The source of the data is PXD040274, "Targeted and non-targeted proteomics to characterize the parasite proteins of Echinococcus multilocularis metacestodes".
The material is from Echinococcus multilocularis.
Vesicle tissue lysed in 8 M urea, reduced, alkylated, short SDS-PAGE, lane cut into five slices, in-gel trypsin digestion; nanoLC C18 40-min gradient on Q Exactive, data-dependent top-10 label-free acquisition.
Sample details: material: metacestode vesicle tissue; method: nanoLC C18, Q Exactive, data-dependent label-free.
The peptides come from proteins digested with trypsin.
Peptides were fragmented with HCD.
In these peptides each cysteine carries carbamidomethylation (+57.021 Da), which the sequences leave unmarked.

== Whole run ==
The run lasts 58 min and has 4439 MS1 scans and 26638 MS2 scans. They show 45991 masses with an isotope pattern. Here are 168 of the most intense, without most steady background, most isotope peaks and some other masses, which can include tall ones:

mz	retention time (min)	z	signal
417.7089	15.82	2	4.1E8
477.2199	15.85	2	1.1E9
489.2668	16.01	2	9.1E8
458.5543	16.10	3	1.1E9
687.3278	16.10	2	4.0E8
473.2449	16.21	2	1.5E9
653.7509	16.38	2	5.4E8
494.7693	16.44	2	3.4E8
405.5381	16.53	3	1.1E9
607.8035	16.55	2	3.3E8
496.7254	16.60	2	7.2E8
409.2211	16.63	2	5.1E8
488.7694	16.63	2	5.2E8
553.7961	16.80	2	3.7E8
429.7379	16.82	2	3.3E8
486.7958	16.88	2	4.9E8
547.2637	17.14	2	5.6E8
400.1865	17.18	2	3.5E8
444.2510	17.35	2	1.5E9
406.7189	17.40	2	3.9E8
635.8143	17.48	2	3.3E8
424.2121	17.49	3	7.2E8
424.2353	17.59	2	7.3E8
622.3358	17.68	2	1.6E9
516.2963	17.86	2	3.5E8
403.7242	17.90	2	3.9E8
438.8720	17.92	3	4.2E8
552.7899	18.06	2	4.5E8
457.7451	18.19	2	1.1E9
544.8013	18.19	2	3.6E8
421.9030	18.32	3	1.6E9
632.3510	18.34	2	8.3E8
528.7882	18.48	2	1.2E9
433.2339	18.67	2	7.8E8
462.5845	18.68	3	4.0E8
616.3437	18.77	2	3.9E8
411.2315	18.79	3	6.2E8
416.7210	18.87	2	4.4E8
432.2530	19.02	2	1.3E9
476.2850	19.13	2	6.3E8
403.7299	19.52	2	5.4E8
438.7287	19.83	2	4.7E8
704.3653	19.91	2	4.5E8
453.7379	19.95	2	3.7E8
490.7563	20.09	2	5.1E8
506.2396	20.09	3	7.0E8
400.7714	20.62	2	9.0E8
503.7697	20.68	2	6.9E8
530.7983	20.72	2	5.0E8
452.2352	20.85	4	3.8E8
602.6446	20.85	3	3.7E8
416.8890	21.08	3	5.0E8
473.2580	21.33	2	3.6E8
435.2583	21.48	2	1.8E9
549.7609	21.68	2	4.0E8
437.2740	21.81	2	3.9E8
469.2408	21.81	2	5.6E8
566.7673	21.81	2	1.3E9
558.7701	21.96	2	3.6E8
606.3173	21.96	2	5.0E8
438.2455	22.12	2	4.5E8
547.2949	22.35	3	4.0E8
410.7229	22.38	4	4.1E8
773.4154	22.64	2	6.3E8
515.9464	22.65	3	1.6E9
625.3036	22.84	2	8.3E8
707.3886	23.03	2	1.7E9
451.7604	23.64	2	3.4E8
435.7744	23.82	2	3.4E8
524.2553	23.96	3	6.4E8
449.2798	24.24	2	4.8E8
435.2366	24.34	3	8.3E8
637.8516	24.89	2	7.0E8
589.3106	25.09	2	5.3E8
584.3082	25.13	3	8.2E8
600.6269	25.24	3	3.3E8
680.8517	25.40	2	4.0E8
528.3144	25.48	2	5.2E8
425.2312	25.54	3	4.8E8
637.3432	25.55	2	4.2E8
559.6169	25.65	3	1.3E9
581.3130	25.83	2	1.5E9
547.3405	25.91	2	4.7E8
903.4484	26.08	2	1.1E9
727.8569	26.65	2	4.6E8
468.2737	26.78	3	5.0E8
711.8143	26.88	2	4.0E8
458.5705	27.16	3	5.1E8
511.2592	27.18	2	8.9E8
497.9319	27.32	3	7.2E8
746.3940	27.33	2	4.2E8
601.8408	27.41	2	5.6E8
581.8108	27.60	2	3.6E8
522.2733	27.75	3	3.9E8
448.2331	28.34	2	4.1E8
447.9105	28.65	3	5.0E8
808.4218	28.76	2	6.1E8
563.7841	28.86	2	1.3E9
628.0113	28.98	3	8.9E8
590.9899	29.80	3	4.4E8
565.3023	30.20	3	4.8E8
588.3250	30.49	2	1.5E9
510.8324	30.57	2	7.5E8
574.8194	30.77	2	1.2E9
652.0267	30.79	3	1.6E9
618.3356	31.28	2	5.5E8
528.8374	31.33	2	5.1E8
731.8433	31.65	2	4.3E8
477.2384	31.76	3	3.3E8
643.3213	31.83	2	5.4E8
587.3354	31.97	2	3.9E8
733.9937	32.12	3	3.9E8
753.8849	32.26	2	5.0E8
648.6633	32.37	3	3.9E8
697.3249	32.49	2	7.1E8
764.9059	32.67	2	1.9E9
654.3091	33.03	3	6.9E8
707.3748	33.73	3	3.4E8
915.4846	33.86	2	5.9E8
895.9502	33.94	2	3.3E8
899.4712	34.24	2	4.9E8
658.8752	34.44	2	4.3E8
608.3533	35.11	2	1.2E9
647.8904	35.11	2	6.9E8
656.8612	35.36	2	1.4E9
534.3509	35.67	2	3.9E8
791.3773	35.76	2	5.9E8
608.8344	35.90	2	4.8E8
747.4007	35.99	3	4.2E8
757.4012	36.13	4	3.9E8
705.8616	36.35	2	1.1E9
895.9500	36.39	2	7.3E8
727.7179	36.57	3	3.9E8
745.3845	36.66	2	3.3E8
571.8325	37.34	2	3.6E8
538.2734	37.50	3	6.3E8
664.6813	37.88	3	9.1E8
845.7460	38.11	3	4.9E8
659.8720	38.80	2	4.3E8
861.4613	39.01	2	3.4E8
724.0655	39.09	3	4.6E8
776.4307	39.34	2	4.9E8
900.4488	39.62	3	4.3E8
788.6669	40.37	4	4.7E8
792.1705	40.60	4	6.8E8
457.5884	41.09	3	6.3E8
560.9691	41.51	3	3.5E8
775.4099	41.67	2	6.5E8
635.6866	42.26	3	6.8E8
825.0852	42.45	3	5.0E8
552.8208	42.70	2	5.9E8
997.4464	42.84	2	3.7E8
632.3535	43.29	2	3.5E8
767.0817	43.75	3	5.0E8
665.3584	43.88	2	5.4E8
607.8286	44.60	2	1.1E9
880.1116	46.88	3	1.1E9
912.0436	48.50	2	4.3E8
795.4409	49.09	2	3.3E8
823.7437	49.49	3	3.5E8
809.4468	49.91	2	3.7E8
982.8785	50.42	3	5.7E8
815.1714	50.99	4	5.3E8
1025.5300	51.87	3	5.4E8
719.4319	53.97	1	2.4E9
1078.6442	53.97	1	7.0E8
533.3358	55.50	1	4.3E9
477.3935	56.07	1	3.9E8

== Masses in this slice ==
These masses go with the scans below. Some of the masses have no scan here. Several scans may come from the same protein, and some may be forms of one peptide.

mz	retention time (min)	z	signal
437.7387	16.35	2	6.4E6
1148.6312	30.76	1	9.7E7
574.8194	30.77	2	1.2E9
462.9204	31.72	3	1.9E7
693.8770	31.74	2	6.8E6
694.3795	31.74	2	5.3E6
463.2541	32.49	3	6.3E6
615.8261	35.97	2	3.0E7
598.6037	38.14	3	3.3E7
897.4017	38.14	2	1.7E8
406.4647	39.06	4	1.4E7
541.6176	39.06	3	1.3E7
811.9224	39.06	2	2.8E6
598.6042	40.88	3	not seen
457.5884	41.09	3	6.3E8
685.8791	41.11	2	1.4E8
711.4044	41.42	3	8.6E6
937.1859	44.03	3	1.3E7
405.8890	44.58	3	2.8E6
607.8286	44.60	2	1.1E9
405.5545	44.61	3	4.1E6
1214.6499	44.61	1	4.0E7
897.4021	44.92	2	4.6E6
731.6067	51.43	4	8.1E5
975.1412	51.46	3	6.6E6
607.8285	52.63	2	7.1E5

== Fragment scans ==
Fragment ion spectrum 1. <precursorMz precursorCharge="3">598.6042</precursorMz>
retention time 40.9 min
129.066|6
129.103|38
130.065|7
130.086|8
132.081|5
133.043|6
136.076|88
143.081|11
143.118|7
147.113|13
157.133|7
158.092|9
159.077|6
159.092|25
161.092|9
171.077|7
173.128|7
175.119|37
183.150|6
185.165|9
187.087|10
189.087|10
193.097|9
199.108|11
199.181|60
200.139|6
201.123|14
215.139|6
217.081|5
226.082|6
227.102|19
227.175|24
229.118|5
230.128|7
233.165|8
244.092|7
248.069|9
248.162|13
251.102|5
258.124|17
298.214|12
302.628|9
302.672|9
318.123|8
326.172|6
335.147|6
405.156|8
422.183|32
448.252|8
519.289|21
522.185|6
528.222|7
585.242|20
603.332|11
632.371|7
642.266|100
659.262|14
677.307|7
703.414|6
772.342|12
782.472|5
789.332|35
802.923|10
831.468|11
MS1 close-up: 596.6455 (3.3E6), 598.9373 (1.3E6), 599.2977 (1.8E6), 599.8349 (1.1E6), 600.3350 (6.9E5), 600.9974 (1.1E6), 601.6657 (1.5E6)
Peak annotations:
m/z 642.266: y5
m/z 136.076: imm. Y
m/z 199.181: a2
m/z 175.119: y1
m/z 789.332: y6
m/z 422.183: y3
m/z 159.092: imm. W
m/z 227.175: b2
m/z 585.242: y4
m/z 258.124: int. AW
m/z 298.214: b3
m/z 158.092: y1-NH3
m/z 248.069: int. SC
m/z 318.123: y2-NH3
m/z 405.156: y3-NH3
m/z 244.092: int. NE
m/z 230.128: int. AW-CO
m/z 522.185: int. YDNE
m/z 133.043: imm. C(cam)
m/z 335.147: y2
m/z 226.082: int. NE-H2O
m/z 251.102: int. YS
Rank 1: LIAWYDNEFGYSCR 99%

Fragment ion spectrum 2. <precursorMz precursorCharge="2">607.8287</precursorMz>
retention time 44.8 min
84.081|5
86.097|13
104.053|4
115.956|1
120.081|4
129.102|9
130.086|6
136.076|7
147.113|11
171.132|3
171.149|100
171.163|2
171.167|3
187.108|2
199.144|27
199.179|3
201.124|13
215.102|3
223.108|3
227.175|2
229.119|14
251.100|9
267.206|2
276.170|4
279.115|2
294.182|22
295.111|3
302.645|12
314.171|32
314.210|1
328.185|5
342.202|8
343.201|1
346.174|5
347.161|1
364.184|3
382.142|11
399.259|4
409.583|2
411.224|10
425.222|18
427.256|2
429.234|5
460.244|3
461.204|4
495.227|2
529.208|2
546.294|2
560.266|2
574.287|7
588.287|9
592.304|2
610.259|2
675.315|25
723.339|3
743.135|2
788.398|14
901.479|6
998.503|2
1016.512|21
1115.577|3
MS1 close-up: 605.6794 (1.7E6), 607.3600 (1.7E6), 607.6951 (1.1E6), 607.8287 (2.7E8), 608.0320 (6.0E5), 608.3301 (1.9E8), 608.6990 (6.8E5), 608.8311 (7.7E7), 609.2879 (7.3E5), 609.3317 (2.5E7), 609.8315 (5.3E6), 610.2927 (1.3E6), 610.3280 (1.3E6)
Peak annotations:
m/z 171.149: a2
m/z 314.171: b3
m/z 199.144: b2
m/z 675.315: y5
m/z 294.182: y2
m/z 1016.512: y8
m/z 425.222: y3
m/z 229.119: int. DL
m/z 788.398: y6
m/z 86.097: imm. L/I
m/z 201.124: int. IS
m/z 382.142: int. SYM
m/z 147.113: y1
m/z 129.102: y1-H2O
m/z 588.287: y4
m/z 342.202: int. DLI
m/z 136.076: imm. Y
m/z 901.479: y7
m/z 130.086: y1-NH3
m/z 328.185: int. VDL
m/z 84.081: imm. K-NH3
m/z 346.174: int. ISY-H2O
m/z 429.234: int. DLIS
m/z 120.081: imm. F
m/z 276.170: y2-H2O
m/z 399.259: a4
m/z 104.053: imm. M
m/z 364.184: int. ISY
m/z 295.111: int. YM
m/z 1115.577: y9
m/z 215.102: int. VD
m/z 199.179: int. LI-CO
m/z 227.175: int. LI
m/z 998.503: y8-H2O
m/z 495.227: int. ISYM
m/z 187.108: int. VD-CO
m/z 427.256: b4
m/z 279.115: int. MF
m/z 529.208: int. SYMF
Rank 1: VVDLISYMFK 99%

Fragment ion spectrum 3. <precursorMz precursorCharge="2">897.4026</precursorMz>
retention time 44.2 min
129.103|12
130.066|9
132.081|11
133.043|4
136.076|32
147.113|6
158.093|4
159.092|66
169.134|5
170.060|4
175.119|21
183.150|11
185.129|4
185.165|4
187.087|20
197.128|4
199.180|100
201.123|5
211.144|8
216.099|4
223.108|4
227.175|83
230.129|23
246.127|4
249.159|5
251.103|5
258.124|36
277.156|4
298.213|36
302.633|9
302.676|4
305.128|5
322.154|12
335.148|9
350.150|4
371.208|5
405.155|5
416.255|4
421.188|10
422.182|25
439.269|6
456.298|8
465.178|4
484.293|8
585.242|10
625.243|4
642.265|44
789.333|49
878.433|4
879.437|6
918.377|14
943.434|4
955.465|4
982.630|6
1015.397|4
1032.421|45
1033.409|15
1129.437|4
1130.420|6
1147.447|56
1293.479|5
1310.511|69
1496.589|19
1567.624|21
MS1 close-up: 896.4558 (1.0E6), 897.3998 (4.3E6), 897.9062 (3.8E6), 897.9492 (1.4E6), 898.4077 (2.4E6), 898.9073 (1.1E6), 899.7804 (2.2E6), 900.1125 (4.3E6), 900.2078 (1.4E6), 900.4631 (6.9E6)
Same neutral mass as scan 1, in a different charge state, but 3 min later. Shared peaks include that scan's b2, b3, y1, y2, y3, y4, y5 and y6.
Peak annotations:
m/z 199.180: a2
m/z 227.175: b2
m/z 1310.511: y10
m/z 159.092: imm. W
m/z 1147.447: y9
m/z 789.333: y6
m/z 1032.421: y8
m/z 642.265: y5
m/z 258.124: int. AW
m/z 298.213: b3
m/z 136.076: imm. Y
m/z 422.182: y3
m/z 230.129: int. AW-CO
m/z 175.119: y1
m/z 1567.624: y12
m/z 1496.589: y11
m/z 918.377: y7
m/z 322.154: int. WY-CO
m/z 585.242: y4
m/z 421.188: int. AWY
m/z 335.148: y2
m/z 484.293: b4
m/z 456.298: a4
m/z 1130.420: y9-NH3
m/z 371.208: int. IAW
m/z 251.103: int. YS
m/z 1293.479: y10-NH3
m/z 405.155: y3-NH3
m/z 223.108: int. YS-CO
m/z 350.150: int. WY
m/z 625.243: y5-NH3
m/z 465.178: int. WYD
m/z 1129.437: y9-H2O
m/z 133.043: imm. C(cam)
m/z 158.093: y1-NH3
m/z 1015.397: y8-NH3
m/z 185.129: int. IA
Rank 1: LIAWYDNEFGYSCR 99%

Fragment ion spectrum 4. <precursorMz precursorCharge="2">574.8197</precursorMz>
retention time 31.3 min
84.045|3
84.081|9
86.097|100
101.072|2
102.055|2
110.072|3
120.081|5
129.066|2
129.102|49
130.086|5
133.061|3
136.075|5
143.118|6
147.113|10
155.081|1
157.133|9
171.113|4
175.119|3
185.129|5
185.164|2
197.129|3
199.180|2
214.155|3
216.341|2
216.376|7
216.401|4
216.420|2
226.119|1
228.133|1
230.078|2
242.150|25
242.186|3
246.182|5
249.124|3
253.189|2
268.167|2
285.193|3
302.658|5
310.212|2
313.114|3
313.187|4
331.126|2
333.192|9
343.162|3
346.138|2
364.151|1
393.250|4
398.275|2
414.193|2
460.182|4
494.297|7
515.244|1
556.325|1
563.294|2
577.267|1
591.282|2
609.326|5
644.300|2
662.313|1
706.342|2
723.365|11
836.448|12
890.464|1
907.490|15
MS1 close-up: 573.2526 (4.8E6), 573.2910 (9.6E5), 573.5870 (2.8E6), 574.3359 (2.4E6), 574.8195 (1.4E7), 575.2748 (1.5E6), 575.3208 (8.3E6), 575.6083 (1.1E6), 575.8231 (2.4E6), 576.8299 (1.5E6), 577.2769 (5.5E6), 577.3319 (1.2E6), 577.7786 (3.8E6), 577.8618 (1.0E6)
Peak annotations:
m/z 86.097: imm. L/I
m/z 129.102: y1-H2O
m/z 242.150: b3
m/z 907.490: y8
m/z 836.448: y7
m/z 723.365: y6
m/z 147.113: y1
m/z 84.081: imm. K-NH3
m/z 157.133: int. IA-CO
m/z 494.297: y4
m/z 143.118: int. GI-CO
m/z 185.129: int. IA
m/z 120.081: imm. F
m/z 130.086: y1-NH3
m/z 246.182: y2
m/z 609.326: y5
m/z 393.250: y3
m/z 171.113: int. GI
m/z 313.187: b4
m/z 214.155: a3
m/z 313.114: int. NDT-H2O
m/z 285.193: a4
m/z 343.162: int. LND
m/z 249.124: int. TF
m/z 129.066: b2
m/z 230.078: int. ND
m/z 346.138: int. DTF-H2O
m/z 331.126: int. NDT
m/z 706.342: y6-NH3
m/z 101.072: a2
m/z 228.133: int. LN
m/z 890.464: y8-NH3
m/z 364.151: int. DTF
Rank 1: AGIALNDTFVK 99%

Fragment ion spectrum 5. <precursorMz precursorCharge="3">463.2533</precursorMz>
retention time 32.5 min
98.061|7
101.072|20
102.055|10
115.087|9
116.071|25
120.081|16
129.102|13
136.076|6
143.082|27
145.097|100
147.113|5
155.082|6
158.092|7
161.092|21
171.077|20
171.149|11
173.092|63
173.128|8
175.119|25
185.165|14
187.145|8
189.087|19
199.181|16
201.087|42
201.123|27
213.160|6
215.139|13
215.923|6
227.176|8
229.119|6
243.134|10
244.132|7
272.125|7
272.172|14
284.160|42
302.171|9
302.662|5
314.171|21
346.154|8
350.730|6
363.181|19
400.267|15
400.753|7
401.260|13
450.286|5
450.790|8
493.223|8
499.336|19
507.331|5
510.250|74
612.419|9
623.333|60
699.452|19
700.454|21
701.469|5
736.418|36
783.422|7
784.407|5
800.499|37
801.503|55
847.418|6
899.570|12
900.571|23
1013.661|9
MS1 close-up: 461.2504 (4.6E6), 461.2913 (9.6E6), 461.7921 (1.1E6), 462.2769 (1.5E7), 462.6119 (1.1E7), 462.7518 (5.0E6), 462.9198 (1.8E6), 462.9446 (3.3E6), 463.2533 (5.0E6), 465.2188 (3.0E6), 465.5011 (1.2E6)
Peak annotations: none
Rank 1: none found

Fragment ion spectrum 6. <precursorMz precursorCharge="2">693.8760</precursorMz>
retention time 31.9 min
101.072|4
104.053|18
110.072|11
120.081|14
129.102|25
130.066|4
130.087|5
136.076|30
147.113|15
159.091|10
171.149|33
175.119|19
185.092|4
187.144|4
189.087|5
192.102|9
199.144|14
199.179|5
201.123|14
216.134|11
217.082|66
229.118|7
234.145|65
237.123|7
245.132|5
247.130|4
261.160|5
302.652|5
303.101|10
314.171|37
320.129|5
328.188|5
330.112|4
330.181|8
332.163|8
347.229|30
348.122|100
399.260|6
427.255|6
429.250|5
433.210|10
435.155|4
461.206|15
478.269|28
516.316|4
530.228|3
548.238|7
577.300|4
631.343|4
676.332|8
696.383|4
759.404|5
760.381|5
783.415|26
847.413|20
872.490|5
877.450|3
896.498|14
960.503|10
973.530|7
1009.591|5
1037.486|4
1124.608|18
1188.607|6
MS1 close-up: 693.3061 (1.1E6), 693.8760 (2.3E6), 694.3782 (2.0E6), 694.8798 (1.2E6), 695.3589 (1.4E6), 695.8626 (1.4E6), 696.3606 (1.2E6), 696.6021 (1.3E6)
Against scan 2, this peptide measures about 172.09 Da heavier. Recurring here: that scan's b2, b3 and b4. Shifted by that mass: scan 2's y4 to 760.381 (y5 here), y5 to 847.413 (y6 here), y6 to 960.503 (y7 here), y8 to 1188.607 (y9 here).
Peak annotations:
m/z 314.171: b3
m/z 171.149: a2
m/z 136.076: imm. Y
m/z 783.415: y6-CH4SO
m/z 847.413: y6
m/z 175.119: y1
m/z 104.053: imm. M
m/z 1124.608: y9-CH4SO
m/z 120.081: imm. F
m/z 896.498: y7-CH4SO
m/z 199.144: b2
m/z 960.503: y7
m/z 1188.607: y9
m/z 427.255: b4
m/z 399.260: a4
m/z 328.188: int. VDL
m/z 760.381: y5
m/z 696.383: y5-CH4SO
Rank 1: VVDLISYM(ox)FKR 99%
Looks chimeric with: WTQTLQDLEVR, 2+, precursor 694.86. Ions: y4 516.316, y5 631.343, y6 759.404, y8 973.530

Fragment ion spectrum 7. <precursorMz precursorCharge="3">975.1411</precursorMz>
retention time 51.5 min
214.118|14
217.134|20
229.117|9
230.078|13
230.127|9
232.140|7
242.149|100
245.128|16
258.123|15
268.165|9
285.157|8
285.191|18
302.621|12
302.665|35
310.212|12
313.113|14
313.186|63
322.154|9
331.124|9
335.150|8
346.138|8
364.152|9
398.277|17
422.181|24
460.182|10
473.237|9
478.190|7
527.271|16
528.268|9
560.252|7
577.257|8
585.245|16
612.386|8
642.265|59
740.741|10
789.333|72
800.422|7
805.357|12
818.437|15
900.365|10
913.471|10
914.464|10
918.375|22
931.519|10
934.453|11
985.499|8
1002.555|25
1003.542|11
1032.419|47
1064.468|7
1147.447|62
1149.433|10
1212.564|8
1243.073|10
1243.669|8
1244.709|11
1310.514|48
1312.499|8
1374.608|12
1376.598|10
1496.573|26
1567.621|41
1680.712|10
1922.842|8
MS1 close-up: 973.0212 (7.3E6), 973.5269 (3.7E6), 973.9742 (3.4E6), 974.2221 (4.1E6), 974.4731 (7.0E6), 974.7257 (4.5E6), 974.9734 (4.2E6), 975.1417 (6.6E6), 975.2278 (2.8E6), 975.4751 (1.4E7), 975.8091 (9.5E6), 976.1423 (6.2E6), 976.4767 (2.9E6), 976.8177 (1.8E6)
Relative to scan 1, the neutral mass is about 1129.61 Da heavier. Shared peaks include scan 1's y2, y3, y4, y5 and y6.
Peak annotations:
m/z 242.149: b3
m/z 789.333: y6
m/z 313.186: b4
m/z 1147.447: y9
m/z 642.265: y5
m/z 1310.514: y10
m/z 1032.419: y8
m/z 1567.621: y12
m/z 1496.573: y11
m/z 422.181: y3
m/z 918.375: y7
m/z 285.191: a4
m/z 585.245: y4
m/z 258.123: int. AW
m/z 313.113: int. NDT-H2O
m/z 230.078: int. ND
m/z 900.365: y7-H2O
m/z 1680.712: y13
m/z 364.152: int. DTF
m/z 331.124: int. NDT
m/z 230.127: int. AW-CO
m/z 335.150: y2
m/z 985.499: b10-NH3
m/z 346.138: int. DTF-H2O
m/z 478.190: int. NDTF
Rank 1: AGIALNDTFVKLIAWYDNEFGYSCR 99%

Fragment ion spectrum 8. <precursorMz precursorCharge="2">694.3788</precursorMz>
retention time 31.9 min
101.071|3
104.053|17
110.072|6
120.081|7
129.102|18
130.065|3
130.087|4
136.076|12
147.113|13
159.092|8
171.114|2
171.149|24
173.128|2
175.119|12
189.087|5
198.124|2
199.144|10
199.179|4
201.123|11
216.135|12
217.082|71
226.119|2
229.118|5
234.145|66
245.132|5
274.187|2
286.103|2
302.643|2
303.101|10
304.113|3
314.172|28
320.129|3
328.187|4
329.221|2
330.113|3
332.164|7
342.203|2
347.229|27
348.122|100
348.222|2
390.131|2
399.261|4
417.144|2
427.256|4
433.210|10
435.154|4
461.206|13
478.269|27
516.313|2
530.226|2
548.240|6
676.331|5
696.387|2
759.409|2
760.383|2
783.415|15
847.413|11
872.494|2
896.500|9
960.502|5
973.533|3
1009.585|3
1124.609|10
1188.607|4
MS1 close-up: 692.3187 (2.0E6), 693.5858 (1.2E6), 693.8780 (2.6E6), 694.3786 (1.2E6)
Peak annotations:
m/z 314.172: b3
m/z 171.149: a2
m/z 104.053: imm. M
m/z 783.415: y6-CH4SO
m/z 136.076: imm. Y
m/z 175.119: y1
m/z 847.413: y6
m/z 199.144: b2
m/z 1124.609: y9-CH4SO
m/z 896.500: y7-CH4SO
m/z 120.081: imm. F
m/z 960.502: y7
m/z 399.261: a4
m/z 328.187: int. VDL
m/z 427.256: b4
m/z 1188.607: y9
m/z 1009.585: y8-CH4SO
m/z 760.383: y5
m/z 696.387: y5-CH4SO
m/z 342.203: int. DLI
Rank 1: VVDLISYM(ox)FKR at M+1 70%; or another sequence or form 30%

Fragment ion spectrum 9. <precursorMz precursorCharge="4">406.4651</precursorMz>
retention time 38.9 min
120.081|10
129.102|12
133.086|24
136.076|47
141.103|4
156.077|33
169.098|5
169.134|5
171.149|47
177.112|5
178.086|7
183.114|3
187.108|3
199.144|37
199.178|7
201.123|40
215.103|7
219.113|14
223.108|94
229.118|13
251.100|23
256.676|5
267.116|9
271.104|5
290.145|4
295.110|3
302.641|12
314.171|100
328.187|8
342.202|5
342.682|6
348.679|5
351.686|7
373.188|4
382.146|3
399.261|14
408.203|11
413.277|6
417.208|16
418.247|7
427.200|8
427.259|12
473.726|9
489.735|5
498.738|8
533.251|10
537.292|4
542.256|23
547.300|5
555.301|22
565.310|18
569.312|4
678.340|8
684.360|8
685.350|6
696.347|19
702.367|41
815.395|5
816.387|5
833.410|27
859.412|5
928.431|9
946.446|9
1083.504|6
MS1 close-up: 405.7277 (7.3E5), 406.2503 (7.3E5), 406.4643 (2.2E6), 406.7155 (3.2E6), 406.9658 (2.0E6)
Relative to scan 2, this peptide measures about 408.19 Da heavier. The peaks in common include scan 2's b2, b3 and b4. Shifted by that mass: scan 2's y1 to 555.301 (y4 here), y2 to 702.367 (y5 here), y3 to 833.410 (y6 here), y5 to 1083.504 (y8 here).
Peak annotations:
m/z 314.171: b3
m/z 171.149: a2
m/z 136.076: imm. Y
m/z 702.367: y5
m/z 201.123: int. IS
m/z 199.144: b2
m/z 156.077: y1
m/z 833.410: y6
m/z 542.256: y8^2+
m/z 555.301: y4
m/z 417.208: y6^2+
m/z 399.261: a4
m/z 229.118: int. DL
m/z 427.259: b4
m/z 408.203: y6-H2O^2+
m/z 120.081: imm. F
m/z 533.251: y8-H2O^2+
m/z 267.116: int. YM-CO
m/z 684.360: y5-H2O
m/z 498.738: y7^2+
m/z 328.187: int. VDL
m/z 427.200: y3
m/z 215.103: int. VD
m/z 351.686: y5^2+
m/z 1083.504: y8
m/z 342.682: y5-H2O^2+
m/z 815.395: y6-H2O
m/z 547.300: int. FKRD
m/z 489.735: y7-H2O^2+
m/z 816.387: y6-NH3
m/z 342.202: int. DLI
m/z 271.104: y2
m/z 537.292: y4-H2O
m/z 183.114: int. IS-H2O
m/z 295.110: int. YM
m/z 382.146: int. SYM
m/z 187.108: int. VD-CO
Rank 1: VVDLISYMFKRDH 99%

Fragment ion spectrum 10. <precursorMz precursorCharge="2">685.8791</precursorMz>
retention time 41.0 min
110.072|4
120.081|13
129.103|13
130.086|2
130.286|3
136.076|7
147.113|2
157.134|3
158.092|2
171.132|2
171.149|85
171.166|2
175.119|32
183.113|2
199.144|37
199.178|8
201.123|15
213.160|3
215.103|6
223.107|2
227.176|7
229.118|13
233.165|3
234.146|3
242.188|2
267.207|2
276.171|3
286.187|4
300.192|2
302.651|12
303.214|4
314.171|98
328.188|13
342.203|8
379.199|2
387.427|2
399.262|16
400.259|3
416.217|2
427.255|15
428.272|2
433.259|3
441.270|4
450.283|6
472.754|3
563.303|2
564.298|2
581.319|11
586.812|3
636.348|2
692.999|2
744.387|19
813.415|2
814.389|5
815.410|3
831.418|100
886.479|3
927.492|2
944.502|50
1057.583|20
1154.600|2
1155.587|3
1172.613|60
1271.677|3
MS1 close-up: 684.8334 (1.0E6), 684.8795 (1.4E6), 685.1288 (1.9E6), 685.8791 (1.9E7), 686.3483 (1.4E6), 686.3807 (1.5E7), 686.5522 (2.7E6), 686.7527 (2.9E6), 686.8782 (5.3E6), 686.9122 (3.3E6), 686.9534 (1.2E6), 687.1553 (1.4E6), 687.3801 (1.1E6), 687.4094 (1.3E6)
Against scan 6, the neutral mass is about 15.99 Da lighter. Recurring here: that scan's b2, b3, b4 and y1. Moved by the same mass: that scan's y5 to 744.387, y6 to 831.418, y7 to 944.502, y9 to 1172.613.
Peak annotations:
m/z 831.418: y6
m/z 314.171: b3
m/z 171.149: a2
m/z 1172.613: y9
m/z 944.502: y7
m/z 199.144: b2
m/z 175.119: y1
m/z 1057.583: y8
m/z 744.387: y5
m/z 399.262: a4
m/z 201.123: int. IS
m/z 427.255: b4
m/z 328.188: int. VDL
m/z 120.081: imm. F
m/z 229.118: int. DL
m/z 581.319: y4
m/z 342.203: int. DLI
m/z 136.076: imm. Y
m/z 227.176: int. LI
m/z 450.283: y3
m/z 215.103: int. VD
m/z 814.389: y6-NH3
m/z 441.270: int. VDLI
m/z 286.187: y2-NH3
m/z 303.214: y2
m/z 472.754: y7^2+
m/z 433.259: y3-NH3
m/z 276.171: int. FK
m/z 1271.677: y10
m/z 1155.587: y9-NH3
m/z 586.812: y9^2+
m/z 1154.600: y9-H2O
m/z 813.415: y6-H2O
m/z 564.298: y4-NH3
m/z 158.092: y1-NH3
m/z 183.113: int. IS-H2O
m/z 416.217: y6^2+
m/z 636.348: y10^2+
Rank 1: VVDLISYMFKR 99%

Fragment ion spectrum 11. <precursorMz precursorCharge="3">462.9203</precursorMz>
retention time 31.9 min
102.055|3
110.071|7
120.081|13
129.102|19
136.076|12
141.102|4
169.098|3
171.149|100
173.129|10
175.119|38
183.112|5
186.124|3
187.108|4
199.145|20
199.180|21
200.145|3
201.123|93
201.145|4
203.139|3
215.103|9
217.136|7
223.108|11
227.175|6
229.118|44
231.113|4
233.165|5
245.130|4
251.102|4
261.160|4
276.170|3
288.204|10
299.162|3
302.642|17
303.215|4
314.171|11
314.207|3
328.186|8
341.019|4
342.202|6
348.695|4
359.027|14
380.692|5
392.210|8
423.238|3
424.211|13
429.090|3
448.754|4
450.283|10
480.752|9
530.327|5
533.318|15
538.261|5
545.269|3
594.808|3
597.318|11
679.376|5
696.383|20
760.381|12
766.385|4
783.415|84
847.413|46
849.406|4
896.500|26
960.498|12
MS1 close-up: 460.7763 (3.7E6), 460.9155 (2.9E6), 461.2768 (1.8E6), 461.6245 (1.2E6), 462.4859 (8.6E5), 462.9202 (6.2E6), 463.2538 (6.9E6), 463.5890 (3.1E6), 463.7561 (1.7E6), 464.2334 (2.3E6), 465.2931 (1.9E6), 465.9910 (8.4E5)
The same neutral mass as scan 6, at another charge and at about the same time. Shared peaks include that scan's b2, b3, y1, y5, y6 and y7.
Peak annotations:
m/z 171.149: a2
m/z 783.415: y6-CH4SO
m/z 847.413: y6
m/z 175.119: y1
m/z 896.500: y7-CH4SO
m/z 199.145: b2
m/z 696.383: y5-CH4SO
m/z 533.318: y4-CH4SO
m/z 120.081: imm. F
m/z 424.211: y6^2+
m/z 136.076: imm. Y
m/z 960.498: y7
m/z 760.381: y5
m/z 314.171: b3
m/z 597.318: y4
m/z 450.283: y3
m/z 480.752: y7^2+
m/z 328.186: int. VDL
m/z 392.210: y6-CH4SO^2+
m/z 342.202: int. DLI
m/z 380.692: y5^2+
m/z 448.754: y7-CH4SO^2+
m/z 303.215: y2
m/z 348.695: y5-CH4SO^2+
m/z 594.808: y9^2+
m/z 299.162: y4^2+
m/z 314.207: int. LIS
Rank 1: VVDLISYM(ox)FKR 99%

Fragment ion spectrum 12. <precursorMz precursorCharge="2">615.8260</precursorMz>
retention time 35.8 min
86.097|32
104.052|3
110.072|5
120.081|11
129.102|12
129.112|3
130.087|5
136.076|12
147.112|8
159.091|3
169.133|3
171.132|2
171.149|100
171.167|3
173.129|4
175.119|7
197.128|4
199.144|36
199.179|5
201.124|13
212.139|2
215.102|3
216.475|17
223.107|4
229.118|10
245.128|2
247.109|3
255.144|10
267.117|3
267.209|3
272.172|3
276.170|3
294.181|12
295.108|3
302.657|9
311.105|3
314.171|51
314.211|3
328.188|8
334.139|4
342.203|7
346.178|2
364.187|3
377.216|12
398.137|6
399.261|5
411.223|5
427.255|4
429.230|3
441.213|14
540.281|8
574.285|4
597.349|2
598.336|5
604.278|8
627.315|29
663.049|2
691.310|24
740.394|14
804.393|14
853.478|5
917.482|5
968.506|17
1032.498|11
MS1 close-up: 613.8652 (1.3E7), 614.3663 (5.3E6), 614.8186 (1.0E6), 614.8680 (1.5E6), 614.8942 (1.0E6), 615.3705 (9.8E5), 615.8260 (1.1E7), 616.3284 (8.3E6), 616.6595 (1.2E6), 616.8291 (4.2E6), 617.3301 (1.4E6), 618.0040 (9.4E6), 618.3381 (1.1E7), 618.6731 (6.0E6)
Against scan 2, the neutral mass is about 15.99 Da heavier. The peaks in common include that scan's b2, b3, b4, y1 and y2. Shifted by that mass: scan 2's y3 to 441.213, y4 to 604.278, y5 to 691.310, y6 to 804.393, y7 to 917.482.
Peak annotations:
m/z 171.149: a2
m/z 314.171: b3
m/z 199.144: b2
m/z 86.097: imm. L/I
m/z 627.315: y5-CH4SO
m/z 691.310: y5
m/z 968.506: y8-CH4SO
m/z 740.394: y6-CH4SO
m/z 804.393: y6
m/z 441.213: y3
m/z 201.124: int. IS
m/z 294.181: y2
m/z 377.216: y3-CH4SO
m/z 129.102: y1-H2O
m/z 136.076: imm. Y
m/z 1032.498: y8
m/z 120.081: imm. F
m/z 229.118: int. DL
m/z 147.112: y1
m/z 604.278: y4
m/z 540.281: y4-CH4SO
m/z 328.188: int. VDL
m/z 342.203: int. DLI
m/z 398.137: int. SYM(ox)
m/z 399.261: a4
m/z 917.482: y7
m/z 853.478: y7-CH4SO
m/z 130.087: y1-NH3
m/z 173.129: int. IS-CO
m/z 427.255: b4
m/z 267.117: int. M(ox)F-CO
m/z 364.187: int. ISY
m/z 311.105: int. YM(ox)
m/z 215.102: int. VD
m/z 429.230: int. DLIS
m/z 276.170: y2-H2O
m/z 104.052: imm. M
m/z 295.108: int. M(ox)F
m/z 346.178: int. ISY-H2O
Rank 1: VVDLISYM(ox)FK 99%

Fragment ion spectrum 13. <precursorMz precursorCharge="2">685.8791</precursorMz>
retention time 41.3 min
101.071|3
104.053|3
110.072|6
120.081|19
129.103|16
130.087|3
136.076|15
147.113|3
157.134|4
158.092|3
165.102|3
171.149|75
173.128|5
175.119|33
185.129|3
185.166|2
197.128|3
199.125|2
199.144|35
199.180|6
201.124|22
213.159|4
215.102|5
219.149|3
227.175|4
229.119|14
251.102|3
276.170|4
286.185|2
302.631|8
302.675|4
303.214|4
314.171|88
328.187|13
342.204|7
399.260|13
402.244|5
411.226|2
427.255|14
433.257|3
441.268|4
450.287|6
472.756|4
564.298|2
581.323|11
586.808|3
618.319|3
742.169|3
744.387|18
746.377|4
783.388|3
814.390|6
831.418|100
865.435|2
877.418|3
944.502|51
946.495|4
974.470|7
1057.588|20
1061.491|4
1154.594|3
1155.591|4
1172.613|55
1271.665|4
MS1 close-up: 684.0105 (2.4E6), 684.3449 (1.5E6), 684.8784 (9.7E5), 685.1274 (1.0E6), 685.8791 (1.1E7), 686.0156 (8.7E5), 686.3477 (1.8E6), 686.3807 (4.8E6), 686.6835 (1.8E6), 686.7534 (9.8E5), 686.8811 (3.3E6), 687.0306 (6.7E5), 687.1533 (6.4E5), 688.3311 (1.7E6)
The same precursor as scan 10 and at about the same time. Shared peaks include that scan's y4, y5, y6, y7, y7^2+, y8, y9 and y9^2+.
Peak annotations:
m/z 831.418: y6
m/z 314.171: b3
m/z 171.149: a2
m/z 1172.613: y9
m/z 944.502: y7
m/z 199.144: b2
m/z 175.119: y1
m/z 201.124: int. IS
m/z 1057.588: y8
m/z 120.081: imm. F
m/z 744.387: y5
m/z 136.076: imm. Y
m/z 427.255: b4
m/z 229.119: int. DL
m/z 328.187: int. VDL
m/z 399.260: a4
m/z 581.323: y4
m/z 342.204: int. DLI
m/z 450.287: y3
m/z 199.180: int. LI-CO
m/z 814.390: y6-NH3
m/z 215.102: int. VD
m/z 173.128: int. IS-CO
m/z 303.214: y2
m/z 276.170: int. FK
m/z 441.268: int. VDLI
m/z 227.175: int. LI
m/z 1155.591: y9-NH3
m/z 472.756: y7^2+
m/z 251.102: int. SY
m/z 158.092: y1-NH3
m/z 104.053: imm. M
m/z 586.808: y9^2+
m/z 433.257: y3-NH3
m/z 1154.594: y9-H2O
m/z 286.185: y2-NH3
m/z 564.298: y4-NH3
Rank 1: VVDLISYMFKR 99%

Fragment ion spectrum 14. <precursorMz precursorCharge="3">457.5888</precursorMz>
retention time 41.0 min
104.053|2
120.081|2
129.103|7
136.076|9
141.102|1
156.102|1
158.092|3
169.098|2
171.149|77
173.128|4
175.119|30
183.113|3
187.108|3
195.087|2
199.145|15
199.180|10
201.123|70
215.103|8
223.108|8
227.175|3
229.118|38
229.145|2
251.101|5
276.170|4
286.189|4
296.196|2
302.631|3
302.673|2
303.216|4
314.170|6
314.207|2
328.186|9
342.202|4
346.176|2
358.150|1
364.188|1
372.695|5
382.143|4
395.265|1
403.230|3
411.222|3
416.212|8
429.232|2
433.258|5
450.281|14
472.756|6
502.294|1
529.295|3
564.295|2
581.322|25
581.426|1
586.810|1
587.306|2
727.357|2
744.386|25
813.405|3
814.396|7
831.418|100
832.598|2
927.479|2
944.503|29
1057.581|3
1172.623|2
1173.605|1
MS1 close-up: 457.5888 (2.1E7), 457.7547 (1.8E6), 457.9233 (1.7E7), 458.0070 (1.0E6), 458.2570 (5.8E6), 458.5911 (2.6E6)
The same neutral mass as scan 10, in a different charge state and at about the same time. Shared peaks include scan 10's y5, y6, y6^2+, y7, y7^2+, y8, y9 and y9^2+.
Peak annotations:
m/z 831.418: y6
m/z 171.149: a2
m/z 201.123: int. IS
m/z 229.118: int. DL
m/z 175.119: y1
m/z 944.503: y7
m/z 744.386: y5
m/z 581.322: y4
m/z 199.145: b2
m/z 450.281: y3
m/z 199.180: int. LI-CO
m/z 136.076: imm. Y
m/z 328.186: int. VDL
m/z 416.212: y6^2+
m/z 223.108: int. SY-CO
m/z 215.103: int. VD
m/z 814.396: y6-NH3
m/z 472.756: y7^2+
m/z 314.170: b3
m/z 372.695: y5^2+
m/z 251.101: int. SY
m/z 433.258: y3-NH3
m/z 286.189: y2-NH3
m/z 276.170: int. FK
m/z 303.216: y2
m/z 342.202: int. DLI
m/z 382.143: int. SYM
m/z 173.128: int. IS-CO
m/z 187.108: int. VD-CO
m/z 183.113: int. IS-H2O
m/z 813.405: y6-H2O
m/z 158.092: y1-NH3
m/z 1057.581: y8
m/z 227.175: int. LI
m/z 529.295: y8^2+
m/z 927.479: y7-NH3
m/z 120.081: imm. F
m/z 296.196: int. LIS-H2O
m/z 727.357: y5-NH3
m/z 1172.623: y9
m/z 314.207: int. LIS
m/z 104.053: imm. M
m/z 564.295: y4-NH3
m/z 429.232: int. DLIS
m/z 586.810: y9^2+
m/z 364.188: y5-NH3^2+
Rank 1: VVDLISYMFKR 99%

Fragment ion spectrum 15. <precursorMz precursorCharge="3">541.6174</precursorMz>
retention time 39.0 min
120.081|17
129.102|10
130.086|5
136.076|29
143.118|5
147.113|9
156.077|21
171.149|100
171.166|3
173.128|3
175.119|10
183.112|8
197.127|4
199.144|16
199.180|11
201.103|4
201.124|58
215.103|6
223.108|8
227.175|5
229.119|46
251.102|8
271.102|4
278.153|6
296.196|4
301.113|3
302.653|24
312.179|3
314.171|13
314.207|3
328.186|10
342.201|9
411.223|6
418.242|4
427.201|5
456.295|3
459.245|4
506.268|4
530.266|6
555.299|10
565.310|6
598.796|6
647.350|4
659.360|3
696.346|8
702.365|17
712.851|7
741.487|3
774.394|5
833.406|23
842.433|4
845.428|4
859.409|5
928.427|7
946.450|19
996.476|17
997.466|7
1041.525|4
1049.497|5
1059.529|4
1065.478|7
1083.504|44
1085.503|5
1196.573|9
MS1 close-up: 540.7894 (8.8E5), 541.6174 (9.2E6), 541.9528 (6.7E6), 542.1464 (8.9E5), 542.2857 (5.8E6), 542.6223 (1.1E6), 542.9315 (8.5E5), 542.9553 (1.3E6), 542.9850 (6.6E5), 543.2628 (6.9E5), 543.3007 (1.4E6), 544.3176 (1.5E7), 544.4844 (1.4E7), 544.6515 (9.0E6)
The same neutral mass as scan 9, in a different charge state and at about the same time. Shared peaks include scan 9's b3, y1, y2, y3, y4, y5, y6 and y8.
Peak annotations:
m/z 171.149: a2
m/z 201.124: int. IS
m/z 229.119: int. DL
m/z 1083.504: y8
m/z 136.076: imm. Y
m/z 833.406: y6
m/z 156.077: y1
m/z 702.365: y5
m/z 996.476: y7
m/z 120.081: imm. F
m/z 199.144: b2
m/z 314.171: b3
m/z 199.180: int. LI-CO
m/z 328.186: int. VDL
m/z 555.299: y4
m/z 342.201: int. DLI
m/z 1196.573: y9
m/z 251.102: int. SY
m/z 223.108: int. SY-CO
m/z 183.112: int. IS-H2O
m/z 1065.478: y8-H2O
m/z 712.851: y11^2+
m/z 598.796: y9^2+
m/z 278.153: y4^2+
m/z 215.103: int. VD
m/z 227.175: int. LI
m/z 427.201: y3
m/z 271.102: y2
m/z 296.196: int. LIS-H2O
m/z 173.128: int. IS-CO
m/z 314.207: int. LIS
Rank 1: VVDLISYMFKRDH 99%

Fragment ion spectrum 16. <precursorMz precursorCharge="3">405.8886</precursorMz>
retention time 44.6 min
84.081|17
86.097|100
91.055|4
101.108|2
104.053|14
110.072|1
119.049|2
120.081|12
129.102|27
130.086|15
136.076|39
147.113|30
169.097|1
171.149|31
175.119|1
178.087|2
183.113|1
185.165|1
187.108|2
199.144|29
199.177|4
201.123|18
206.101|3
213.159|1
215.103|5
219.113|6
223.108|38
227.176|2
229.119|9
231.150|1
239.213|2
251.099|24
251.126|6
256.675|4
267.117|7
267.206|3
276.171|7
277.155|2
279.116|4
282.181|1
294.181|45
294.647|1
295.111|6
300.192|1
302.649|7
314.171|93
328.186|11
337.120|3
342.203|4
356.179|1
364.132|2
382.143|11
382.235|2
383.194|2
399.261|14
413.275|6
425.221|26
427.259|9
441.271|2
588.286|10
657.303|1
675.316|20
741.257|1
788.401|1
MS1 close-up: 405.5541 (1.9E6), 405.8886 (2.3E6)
Peak annotations:
m/z 86.097: imm. L/I
m/z 314.171: b3
m/z 294.181: y2
m/z 136.076: imm. Y
m/z 171.149: a2
m/z 147.113: y1
m/z 199.144: b2
m/z 129.102: y1-H2O
m/z 425.221: y3
m/z 675.316: y5
m/z 201.123: int. IS
m/z 84.081: imm. K-NH3
m/z 130.086: y1-NH3
m/z 104.053: imm. M
m/z 399.261: a4
m/z 120.081: imm. F
m/z 382.143: int. SYM
m/z 328.186: int. VDL
m/z 588.286: y4
m/z 229.119: int. DL
m/z 427.259: b4
m/z 267.117: int. YM-CO
m/z 276.171: y2-H2O
m/z 295.111: int. YM
m/z 215.103: int. VD
m/z 342.203: int. DLI
m/z 279.116: int. MF
m/z 187.108: int. VD-CO
m/z 364.132: int. SYM-H2O
m/z 227.176: int. LI
m/z 101.108: imm. K
m/z 277.155: y2-NH3
m/z 441.271: int. VDLI
m/z 788.401: y6
m/z 657.303: y5-H2O
m/z 183.113: int. IS-H2O
m/z 294.647: y4^2+
Rank 1: VVDLISYMFK at M+1 99%

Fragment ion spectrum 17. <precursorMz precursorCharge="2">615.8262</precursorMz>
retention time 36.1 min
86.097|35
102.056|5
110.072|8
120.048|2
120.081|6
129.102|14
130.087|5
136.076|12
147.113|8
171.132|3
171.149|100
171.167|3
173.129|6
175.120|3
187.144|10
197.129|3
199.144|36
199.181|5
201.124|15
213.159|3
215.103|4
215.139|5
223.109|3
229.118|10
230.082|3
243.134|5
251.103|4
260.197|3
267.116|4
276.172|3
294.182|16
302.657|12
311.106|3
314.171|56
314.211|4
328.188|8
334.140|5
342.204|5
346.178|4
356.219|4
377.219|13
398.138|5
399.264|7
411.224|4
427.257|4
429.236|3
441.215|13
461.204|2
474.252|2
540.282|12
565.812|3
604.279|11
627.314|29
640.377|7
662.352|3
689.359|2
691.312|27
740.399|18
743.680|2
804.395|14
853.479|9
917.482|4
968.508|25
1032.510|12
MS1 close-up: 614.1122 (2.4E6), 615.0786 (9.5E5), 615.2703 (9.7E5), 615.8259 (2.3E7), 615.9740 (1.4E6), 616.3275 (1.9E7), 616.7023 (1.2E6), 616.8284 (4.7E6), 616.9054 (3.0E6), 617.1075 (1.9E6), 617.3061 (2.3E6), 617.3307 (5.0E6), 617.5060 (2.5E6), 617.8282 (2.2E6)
Same precursor as scan 12 and at about the same time. The peaks in common include that scan's y1, y2, y3, y4, y5, y6, y7 and y8.
Peak annotations:
m/z 171.149: a2
m/z 314.171: b3
m/z 199.144: b2
m/z 86.097: imm. L/I
m/z 627.314: y5-CH4SO
m/z 691.312: y5
m/z 968.508: y8-CH4SO
m/z 740.399: y6-CH4SO
m/z 294.182: y2
m/z 201.124: int. IS
m/z 129.102: y1-H2O
m/z 804.395: y6
m/z 441.215: y3
m/z 377.219: y3-CH4SO
m/z 136.076: imm. Y
m/z 1032.510: y8
m/z 540.282: y4-CH4SO
m/z 604.279: y4
m/z 229.118: int. DL
m/z 853.479: y7-CH4SO
m/z 328.188: int. VDL
m/z 147.113: y1
m/z 173.129: int. IS-CO
m/z 120.081: imm. F
m/z 342.204: int. DLI
m/z 398.138: int. SYM(ox)
m/z 130.087: y1-NH3
m/z 427.257: b4
m/z 917.482: y7
m/z 215.103: int. VD
m/z 251.103: int. SY
m/z 223.109: int. SY-CO
m/z 429.236: int. DLIS
m/z 311.106: int. YM(ox)
m/z 276.172: y2-H2O
Rank 1: VVDLISYM(ox)FK 99%

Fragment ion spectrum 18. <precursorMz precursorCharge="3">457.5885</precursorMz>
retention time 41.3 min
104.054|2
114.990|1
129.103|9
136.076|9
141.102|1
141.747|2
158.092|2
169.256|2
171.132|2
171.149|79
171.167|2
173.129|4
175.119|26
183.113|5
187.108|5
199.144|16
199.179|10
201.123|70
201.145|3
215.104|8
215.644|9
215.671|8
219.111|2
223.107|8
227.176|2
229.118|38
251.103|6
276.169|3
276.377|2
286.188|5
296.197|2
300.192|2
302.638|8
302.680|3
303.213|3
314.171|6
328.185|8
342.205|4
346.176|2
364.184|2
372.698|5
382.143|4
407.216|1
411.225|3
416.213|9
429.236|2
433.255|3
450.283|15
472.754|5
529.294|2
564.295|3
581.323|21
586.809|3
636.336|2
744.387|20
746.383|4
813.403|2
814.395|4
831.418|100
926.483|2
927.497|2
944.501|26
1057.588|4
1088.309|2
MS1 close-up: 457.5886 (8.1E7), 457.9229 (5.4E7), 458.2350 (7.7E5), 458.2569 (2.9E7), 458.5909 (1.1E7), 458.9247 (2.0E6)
Same neutral mass as scan 10, at another charge and at about the same time. Recurring here: scan 10's y4, y5, y6, y6^2+, y7, y7^2+, y8 and y9^2+.
Peak annotations:
m/z 831.418: y6
m/z 171.149: a2
m/z 201.123: int. IS
m/z 229.118: int. DL
m/z 944.501: y7
m/z 175.119: y1
m/z 581.323: y4
m/z 744.387: y5
m/z 199.144: b2
m/z 450.283: y3
m/z 199.179: int. LI-CO
m/z 136.076: imm. Y
m/z 416.213: y6^2+
m/z 328.185: int. VDL
m/z 215.104: int. VD
m/z 223.107: int. SY-CO
m/z 314.171: b3
m/z 251.103: int. SY
m/z 372.698: y5^2+
m/z 286.188: y2-NH3
m/z 187.108: int. VD-CO
m/z 183.113: int. IS-H2O
m/z 472.754: y7^2+
m/z 342.205: int. DLI
m/z 382.143: int. SYM
m/z 814.395: y6-NH3
m/z 173.129: int. IS-CO
m/z 1057.588: y8
m/z 433.255: y3-NH3
m/z 276.169: int. FK
m/z 303.213: y2
m/z 586.809: y9^2+
m/z 564.295: y4-NH3
m/z 364.184: y5-NH3^2+
m/z 104.054: imm. M
m/z 529.294: y8^2+
m/z 158.092: y1-NH3
m/z 227.176: int. LI
m/z 813.403: y6-H2O
m/z 926.483: y7-H2O
m/z 429.236: int. DLIS
Rank 1: VVDLISYMFKR 99%

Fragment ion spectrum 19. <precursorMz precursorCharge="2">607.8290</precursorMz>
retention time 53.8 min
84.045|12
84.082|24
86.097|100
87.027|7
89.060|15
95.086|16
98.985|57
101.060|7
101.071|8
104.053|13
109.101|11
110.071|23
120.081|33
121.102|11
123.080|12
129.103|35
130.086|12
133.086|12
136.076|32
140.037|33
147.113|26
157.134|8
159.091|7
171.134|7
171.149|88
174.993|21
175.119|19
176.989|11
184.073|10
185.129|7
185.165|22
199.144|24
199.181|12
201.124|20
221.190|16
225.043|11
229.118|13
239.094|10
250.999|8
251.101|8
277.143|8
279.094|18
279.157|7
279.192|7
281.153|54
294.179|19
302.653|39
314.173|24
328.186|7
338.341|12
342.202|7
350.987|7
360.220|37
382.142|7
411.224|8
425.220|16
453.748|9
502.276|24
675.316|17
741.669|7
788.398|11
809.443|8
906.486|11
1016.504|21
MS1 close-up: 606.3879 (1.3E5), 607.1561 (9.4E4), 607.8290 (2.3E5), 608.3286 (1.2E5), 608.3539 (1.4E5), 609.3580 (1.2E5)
The same precursor as scan 2, but 9 min later. Shared peaks include scan 2's b2, b3, y1, y2, y3, y5, y6 and y8.
Peak annotations:
m/z 86.097: imm. L/I
m/z 171.149: a2
m/z 129.103: y1-H2O
m/z 120.081: imm. F
m/z 136.076: imm. Y
m/z 147.113: y1
m/z 199.144: b2
m/z 84.082: imm. K-NH3
m/z 314.173: b3
m/z 1016.504: y8
m/z 294.179: y2
m/z 675.316: y5
m/z 425.220: y3
m/z 104.053: imm. M
m/z 130.086: y1-NH3
m/z 788.398: y6
m/z 342.202: int. DLI
m/z 382.142: int. SYM
m/z 328.186: int. VDL
Rank 1: VVDLISYMFK 99%

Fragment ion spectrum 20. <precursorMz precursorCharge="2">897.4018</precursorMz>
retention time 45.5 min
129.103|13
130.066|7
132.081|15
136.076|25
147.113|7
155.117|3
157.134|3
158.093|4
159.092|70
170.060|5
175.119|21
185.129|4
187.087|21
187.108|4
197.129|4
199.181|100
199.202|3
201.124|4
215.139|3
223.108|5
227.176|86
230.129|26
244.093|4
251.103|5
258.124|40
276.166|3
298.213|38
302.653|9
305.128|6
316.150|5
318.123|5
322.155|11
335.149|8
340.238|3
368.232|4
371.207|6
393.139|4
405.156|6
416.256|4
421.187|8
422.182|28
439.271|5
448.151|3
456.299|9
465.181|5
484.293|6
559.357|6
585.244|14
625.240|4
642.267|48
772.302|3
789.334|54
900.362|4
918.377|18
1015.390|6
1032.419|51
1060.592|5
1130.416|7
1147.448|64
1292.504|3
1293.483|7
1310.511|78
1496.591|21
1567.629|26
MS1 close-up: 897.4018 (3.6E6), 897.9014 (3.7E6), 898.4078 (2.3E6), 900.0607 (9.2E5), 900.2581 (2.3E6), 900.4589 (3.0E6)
The same precursor as scan 3. The peaks in common include scan 3's y5, y6, y7, y8, y9, y10, y11 and y12.
Peak annotations:
m/z 199.181: a2
m/z 227.176: b2
m/z 1310.511: y10
m/z 159.092: imm. W
m/z 1147.448: y9
m/z 789.334: y6
m/z 1032.419: y8
m/z 642.267: y5
m/z 258.124: int. AW
m/z 298.213: b3
m/z 422.182: y3
m/z 230.129: int. AW-CO
m/z 1567.629: y12
m/z 136.076: imm. Y
m/z 175.119: y1
m/z 1496.591: y11
m/z 918.377: y7
m/z 585.244: y4
m/z 456.299: a4
m/z 335.149: y2
m/z 421.187: int. AWY
m/z 1130.416: y9-NH3
m/z 1293.483: y10-NH3
m/z 484.293: b4
m/z 1015.390: y8-NH3
m/z 371.207: int. IAW
m/z 405.156: y3-NH3
m/z 465.181: int. WYD
m/z 251.103: int. YS
m/z 223.108: int. YS-CO
m/z 318.123: y2-NH3
m/z 625.240: y5-NH3
m/z 158.093: y1-NH3
m/z 244.093: int. NE
m/z 900.362: y7-H2O
m/z 393.139: int. YDN
m/z 185.129: int. IA
m/z 772.302: y6-NH3
m/z 1292.504: y10-H2O
m/z 157.134: int. IA-CO
Rank 1: LIAWYDNEFGYSCR 99%

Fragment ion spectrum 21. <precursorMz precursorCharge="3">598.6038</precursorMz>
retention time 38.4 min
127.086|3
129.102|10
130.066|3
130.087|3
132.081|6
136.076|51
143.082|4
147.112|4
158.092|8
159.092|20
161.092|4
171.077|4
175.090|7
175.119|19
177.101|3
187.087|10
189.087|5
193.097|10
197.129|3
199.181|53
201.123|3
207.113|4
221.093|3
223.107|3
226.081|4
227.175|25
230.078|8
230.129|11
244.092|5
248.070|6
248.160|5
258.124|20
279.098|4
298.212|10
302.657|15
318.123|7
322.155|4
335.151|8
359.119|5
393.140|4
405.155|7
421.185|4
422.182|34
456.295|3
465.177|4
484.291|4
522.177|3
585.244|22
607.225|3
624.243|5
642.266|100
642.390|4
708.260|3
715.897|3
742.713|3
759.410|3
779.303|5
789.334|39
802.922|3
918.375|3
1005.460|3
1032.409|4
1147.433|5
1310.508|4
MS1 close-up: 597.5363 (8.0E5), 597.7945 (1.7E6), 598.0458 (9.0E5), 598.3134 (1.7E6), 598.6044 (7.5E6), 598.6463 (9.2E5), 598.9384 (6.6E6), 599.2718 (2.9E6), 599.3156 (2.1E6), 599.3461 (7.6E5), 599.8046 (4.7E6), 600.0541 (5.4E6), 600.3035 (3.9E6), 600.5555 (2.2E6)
Same neutral mass as scan 20, at another charge, but 7 min earlier. Shared peaks include that scan's y2, y3, y4, y5, y6, y7, y8 and y10.
Peak annotations:
m/z 642.266: y5
m/z 199.181: a2
m/z 136.076: imm. Y
m/z 789.334: y6
m/z 422.182: y3
m/z 227.175: b2
m/z 585.244: y4
m/z 258.124: int. AW
m/z 159.092: imm. W
m/z 175.119: y1
m/z 230.129: int. AW-CO
m/z 298.212: b3
m/z 193.097: int. GY-CO
m/z 335.151: y2
m/z 230.078: int. DN
m/z 158.092: y1-NH3
m/z 318.123: y2-NH3
m/z 405.155: y3-NH3
m/z 248.070: int. SC
m/z 359.119: int. DNE
m/z 244.092: int. NE
m/z 393.140: int. YDN
m/z 1310.508: y10
m/z 1032.409: y8
m/z 484.291: b4
m/z 421.185: int. AWY
m/z 279.098: int. YD
m/z 465.177: int. WYD
m/z 226.081: int. NE-H2O
m/z 1005.460: b8
m/z 221.093: int. GY
m/z 456.295: a4
m/z 918.375: y7
Rank 1: LIAWYDNEFGYSCR 99%

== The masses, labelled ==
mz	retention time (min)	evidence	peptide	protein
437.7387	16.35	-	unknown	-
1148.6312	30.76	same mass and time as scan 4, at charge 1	AGIALNDTFVK	Glyceraldehyde-3-phosphate dehydrogenase (Q27652)
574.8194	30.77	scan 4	AGIALNDTFVK	Glyceraldehyde-3-phosphate dehydrogenase (Q27652)
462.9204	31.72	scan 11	VVDLISYM(ox)FKR	Glyceraldehyde-3-phosphate dehydrogenase (Q27652)
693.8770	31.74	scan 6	VVDLISYM(ox)FKR	Glyceraldehyde-3-phosphate dehydrogenase (Q27652)
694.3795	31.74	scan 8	VVDLISYM(ox)FKR at M+1 (uncertain)	Glyceraldehyde-3-phosphate dehydrogenase (Q27652), if the peptide is right
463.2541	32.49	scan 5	unknown	-
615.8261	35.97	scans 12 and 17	VVDLISYM(ox)FK	Glyceraldehyde-3-phosphate dehydrogenase (Q27652)
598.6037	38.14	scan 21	LIAWYDNEFGYSCR	Glyceraldehyde-3-phosphate dehydrogenase (Q27652)
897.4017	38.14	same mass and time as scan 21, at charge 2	LIAWYDNEFGYSCR	Glyceraldehyde-3-phosphate dehydrogenase (Q27652)
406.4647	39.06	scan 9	VVDLISYMFKRDH	Glyceraldehyde-3-phosphate dehydrogenase (Q27652)
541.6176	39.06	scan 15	VVDLISYMFKRDH	Glyceraldehyde-3-phosphate dehydrogenase (Q27652)
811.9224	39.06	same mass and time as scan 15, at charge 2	VVDLISYMFKRDH	Glyceraldehyde-3-phosphate dehydrogenase (Q27652)
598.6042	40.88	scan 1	LIAWYDNEFGYSCR	Glyceraldehyde-3-phosphate dehydrogenase (Q27652)
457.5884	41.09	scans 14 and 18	VVDLISYMFKR	Glyceraldehyde-3-phosphate dehydrogenase (Q27652)
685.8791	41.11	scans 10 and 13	VVDLISYMFKR	Glyceraldehyde-3-phosphate dehydrogenase (Q27652)
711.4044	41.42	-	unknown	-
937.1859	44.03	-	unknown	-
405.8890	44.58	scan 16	VVDLISYMFK at M+1	Glyceraldehyde-3-phosphate dehydrogenase (Q27652)
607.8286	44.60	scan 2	VVDLISYMFK	Glyceraldehyde-3-phosphate dehydrogenase (Q27652)
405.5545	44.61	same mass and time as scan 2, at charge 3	VVDLISYMFK	Glyceraldehyde-3-phosphate dehydrogenase (Q27652)
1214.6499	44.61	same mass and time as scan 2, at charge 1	VVDLISYMFK	Glyceraldehyde-3-phosphate dehydrogenase (Q27652)
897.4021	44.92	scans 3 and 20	LIAWYDNEFGYSCR	Glyceraldehyde-3-phosphate dehydrogenase (Q27652)
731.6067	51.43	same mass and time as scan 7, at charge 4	AGIALNDTFVKLIAWYDNEFGYSCR	Glyceraldehyde-3-phosphate dehydrogenase (Q27652)
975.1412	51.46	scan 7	AGIALNDTFVKLIAWYDNEFGYSCR	Glyceraldehyde-3-phosphate dehydrogenase (Q27652)
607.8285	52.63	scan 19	VVDLISYMFK	Glyceraldehyde-3-phosphate dehydrogenase (Q27652)

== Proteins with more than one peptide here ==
- Scans 1, 2, 3, 4, 6, 7, 9, 10, 11, 12, 13, 14, 15, 16, 17, 18, 19, 20 and 21: 6 peptides of Glyceraldehyde-3-phosphate dehydrogenase (Q27652). These scans cover residues 299-336 of its 336 residues. Scan 8 may belong here too.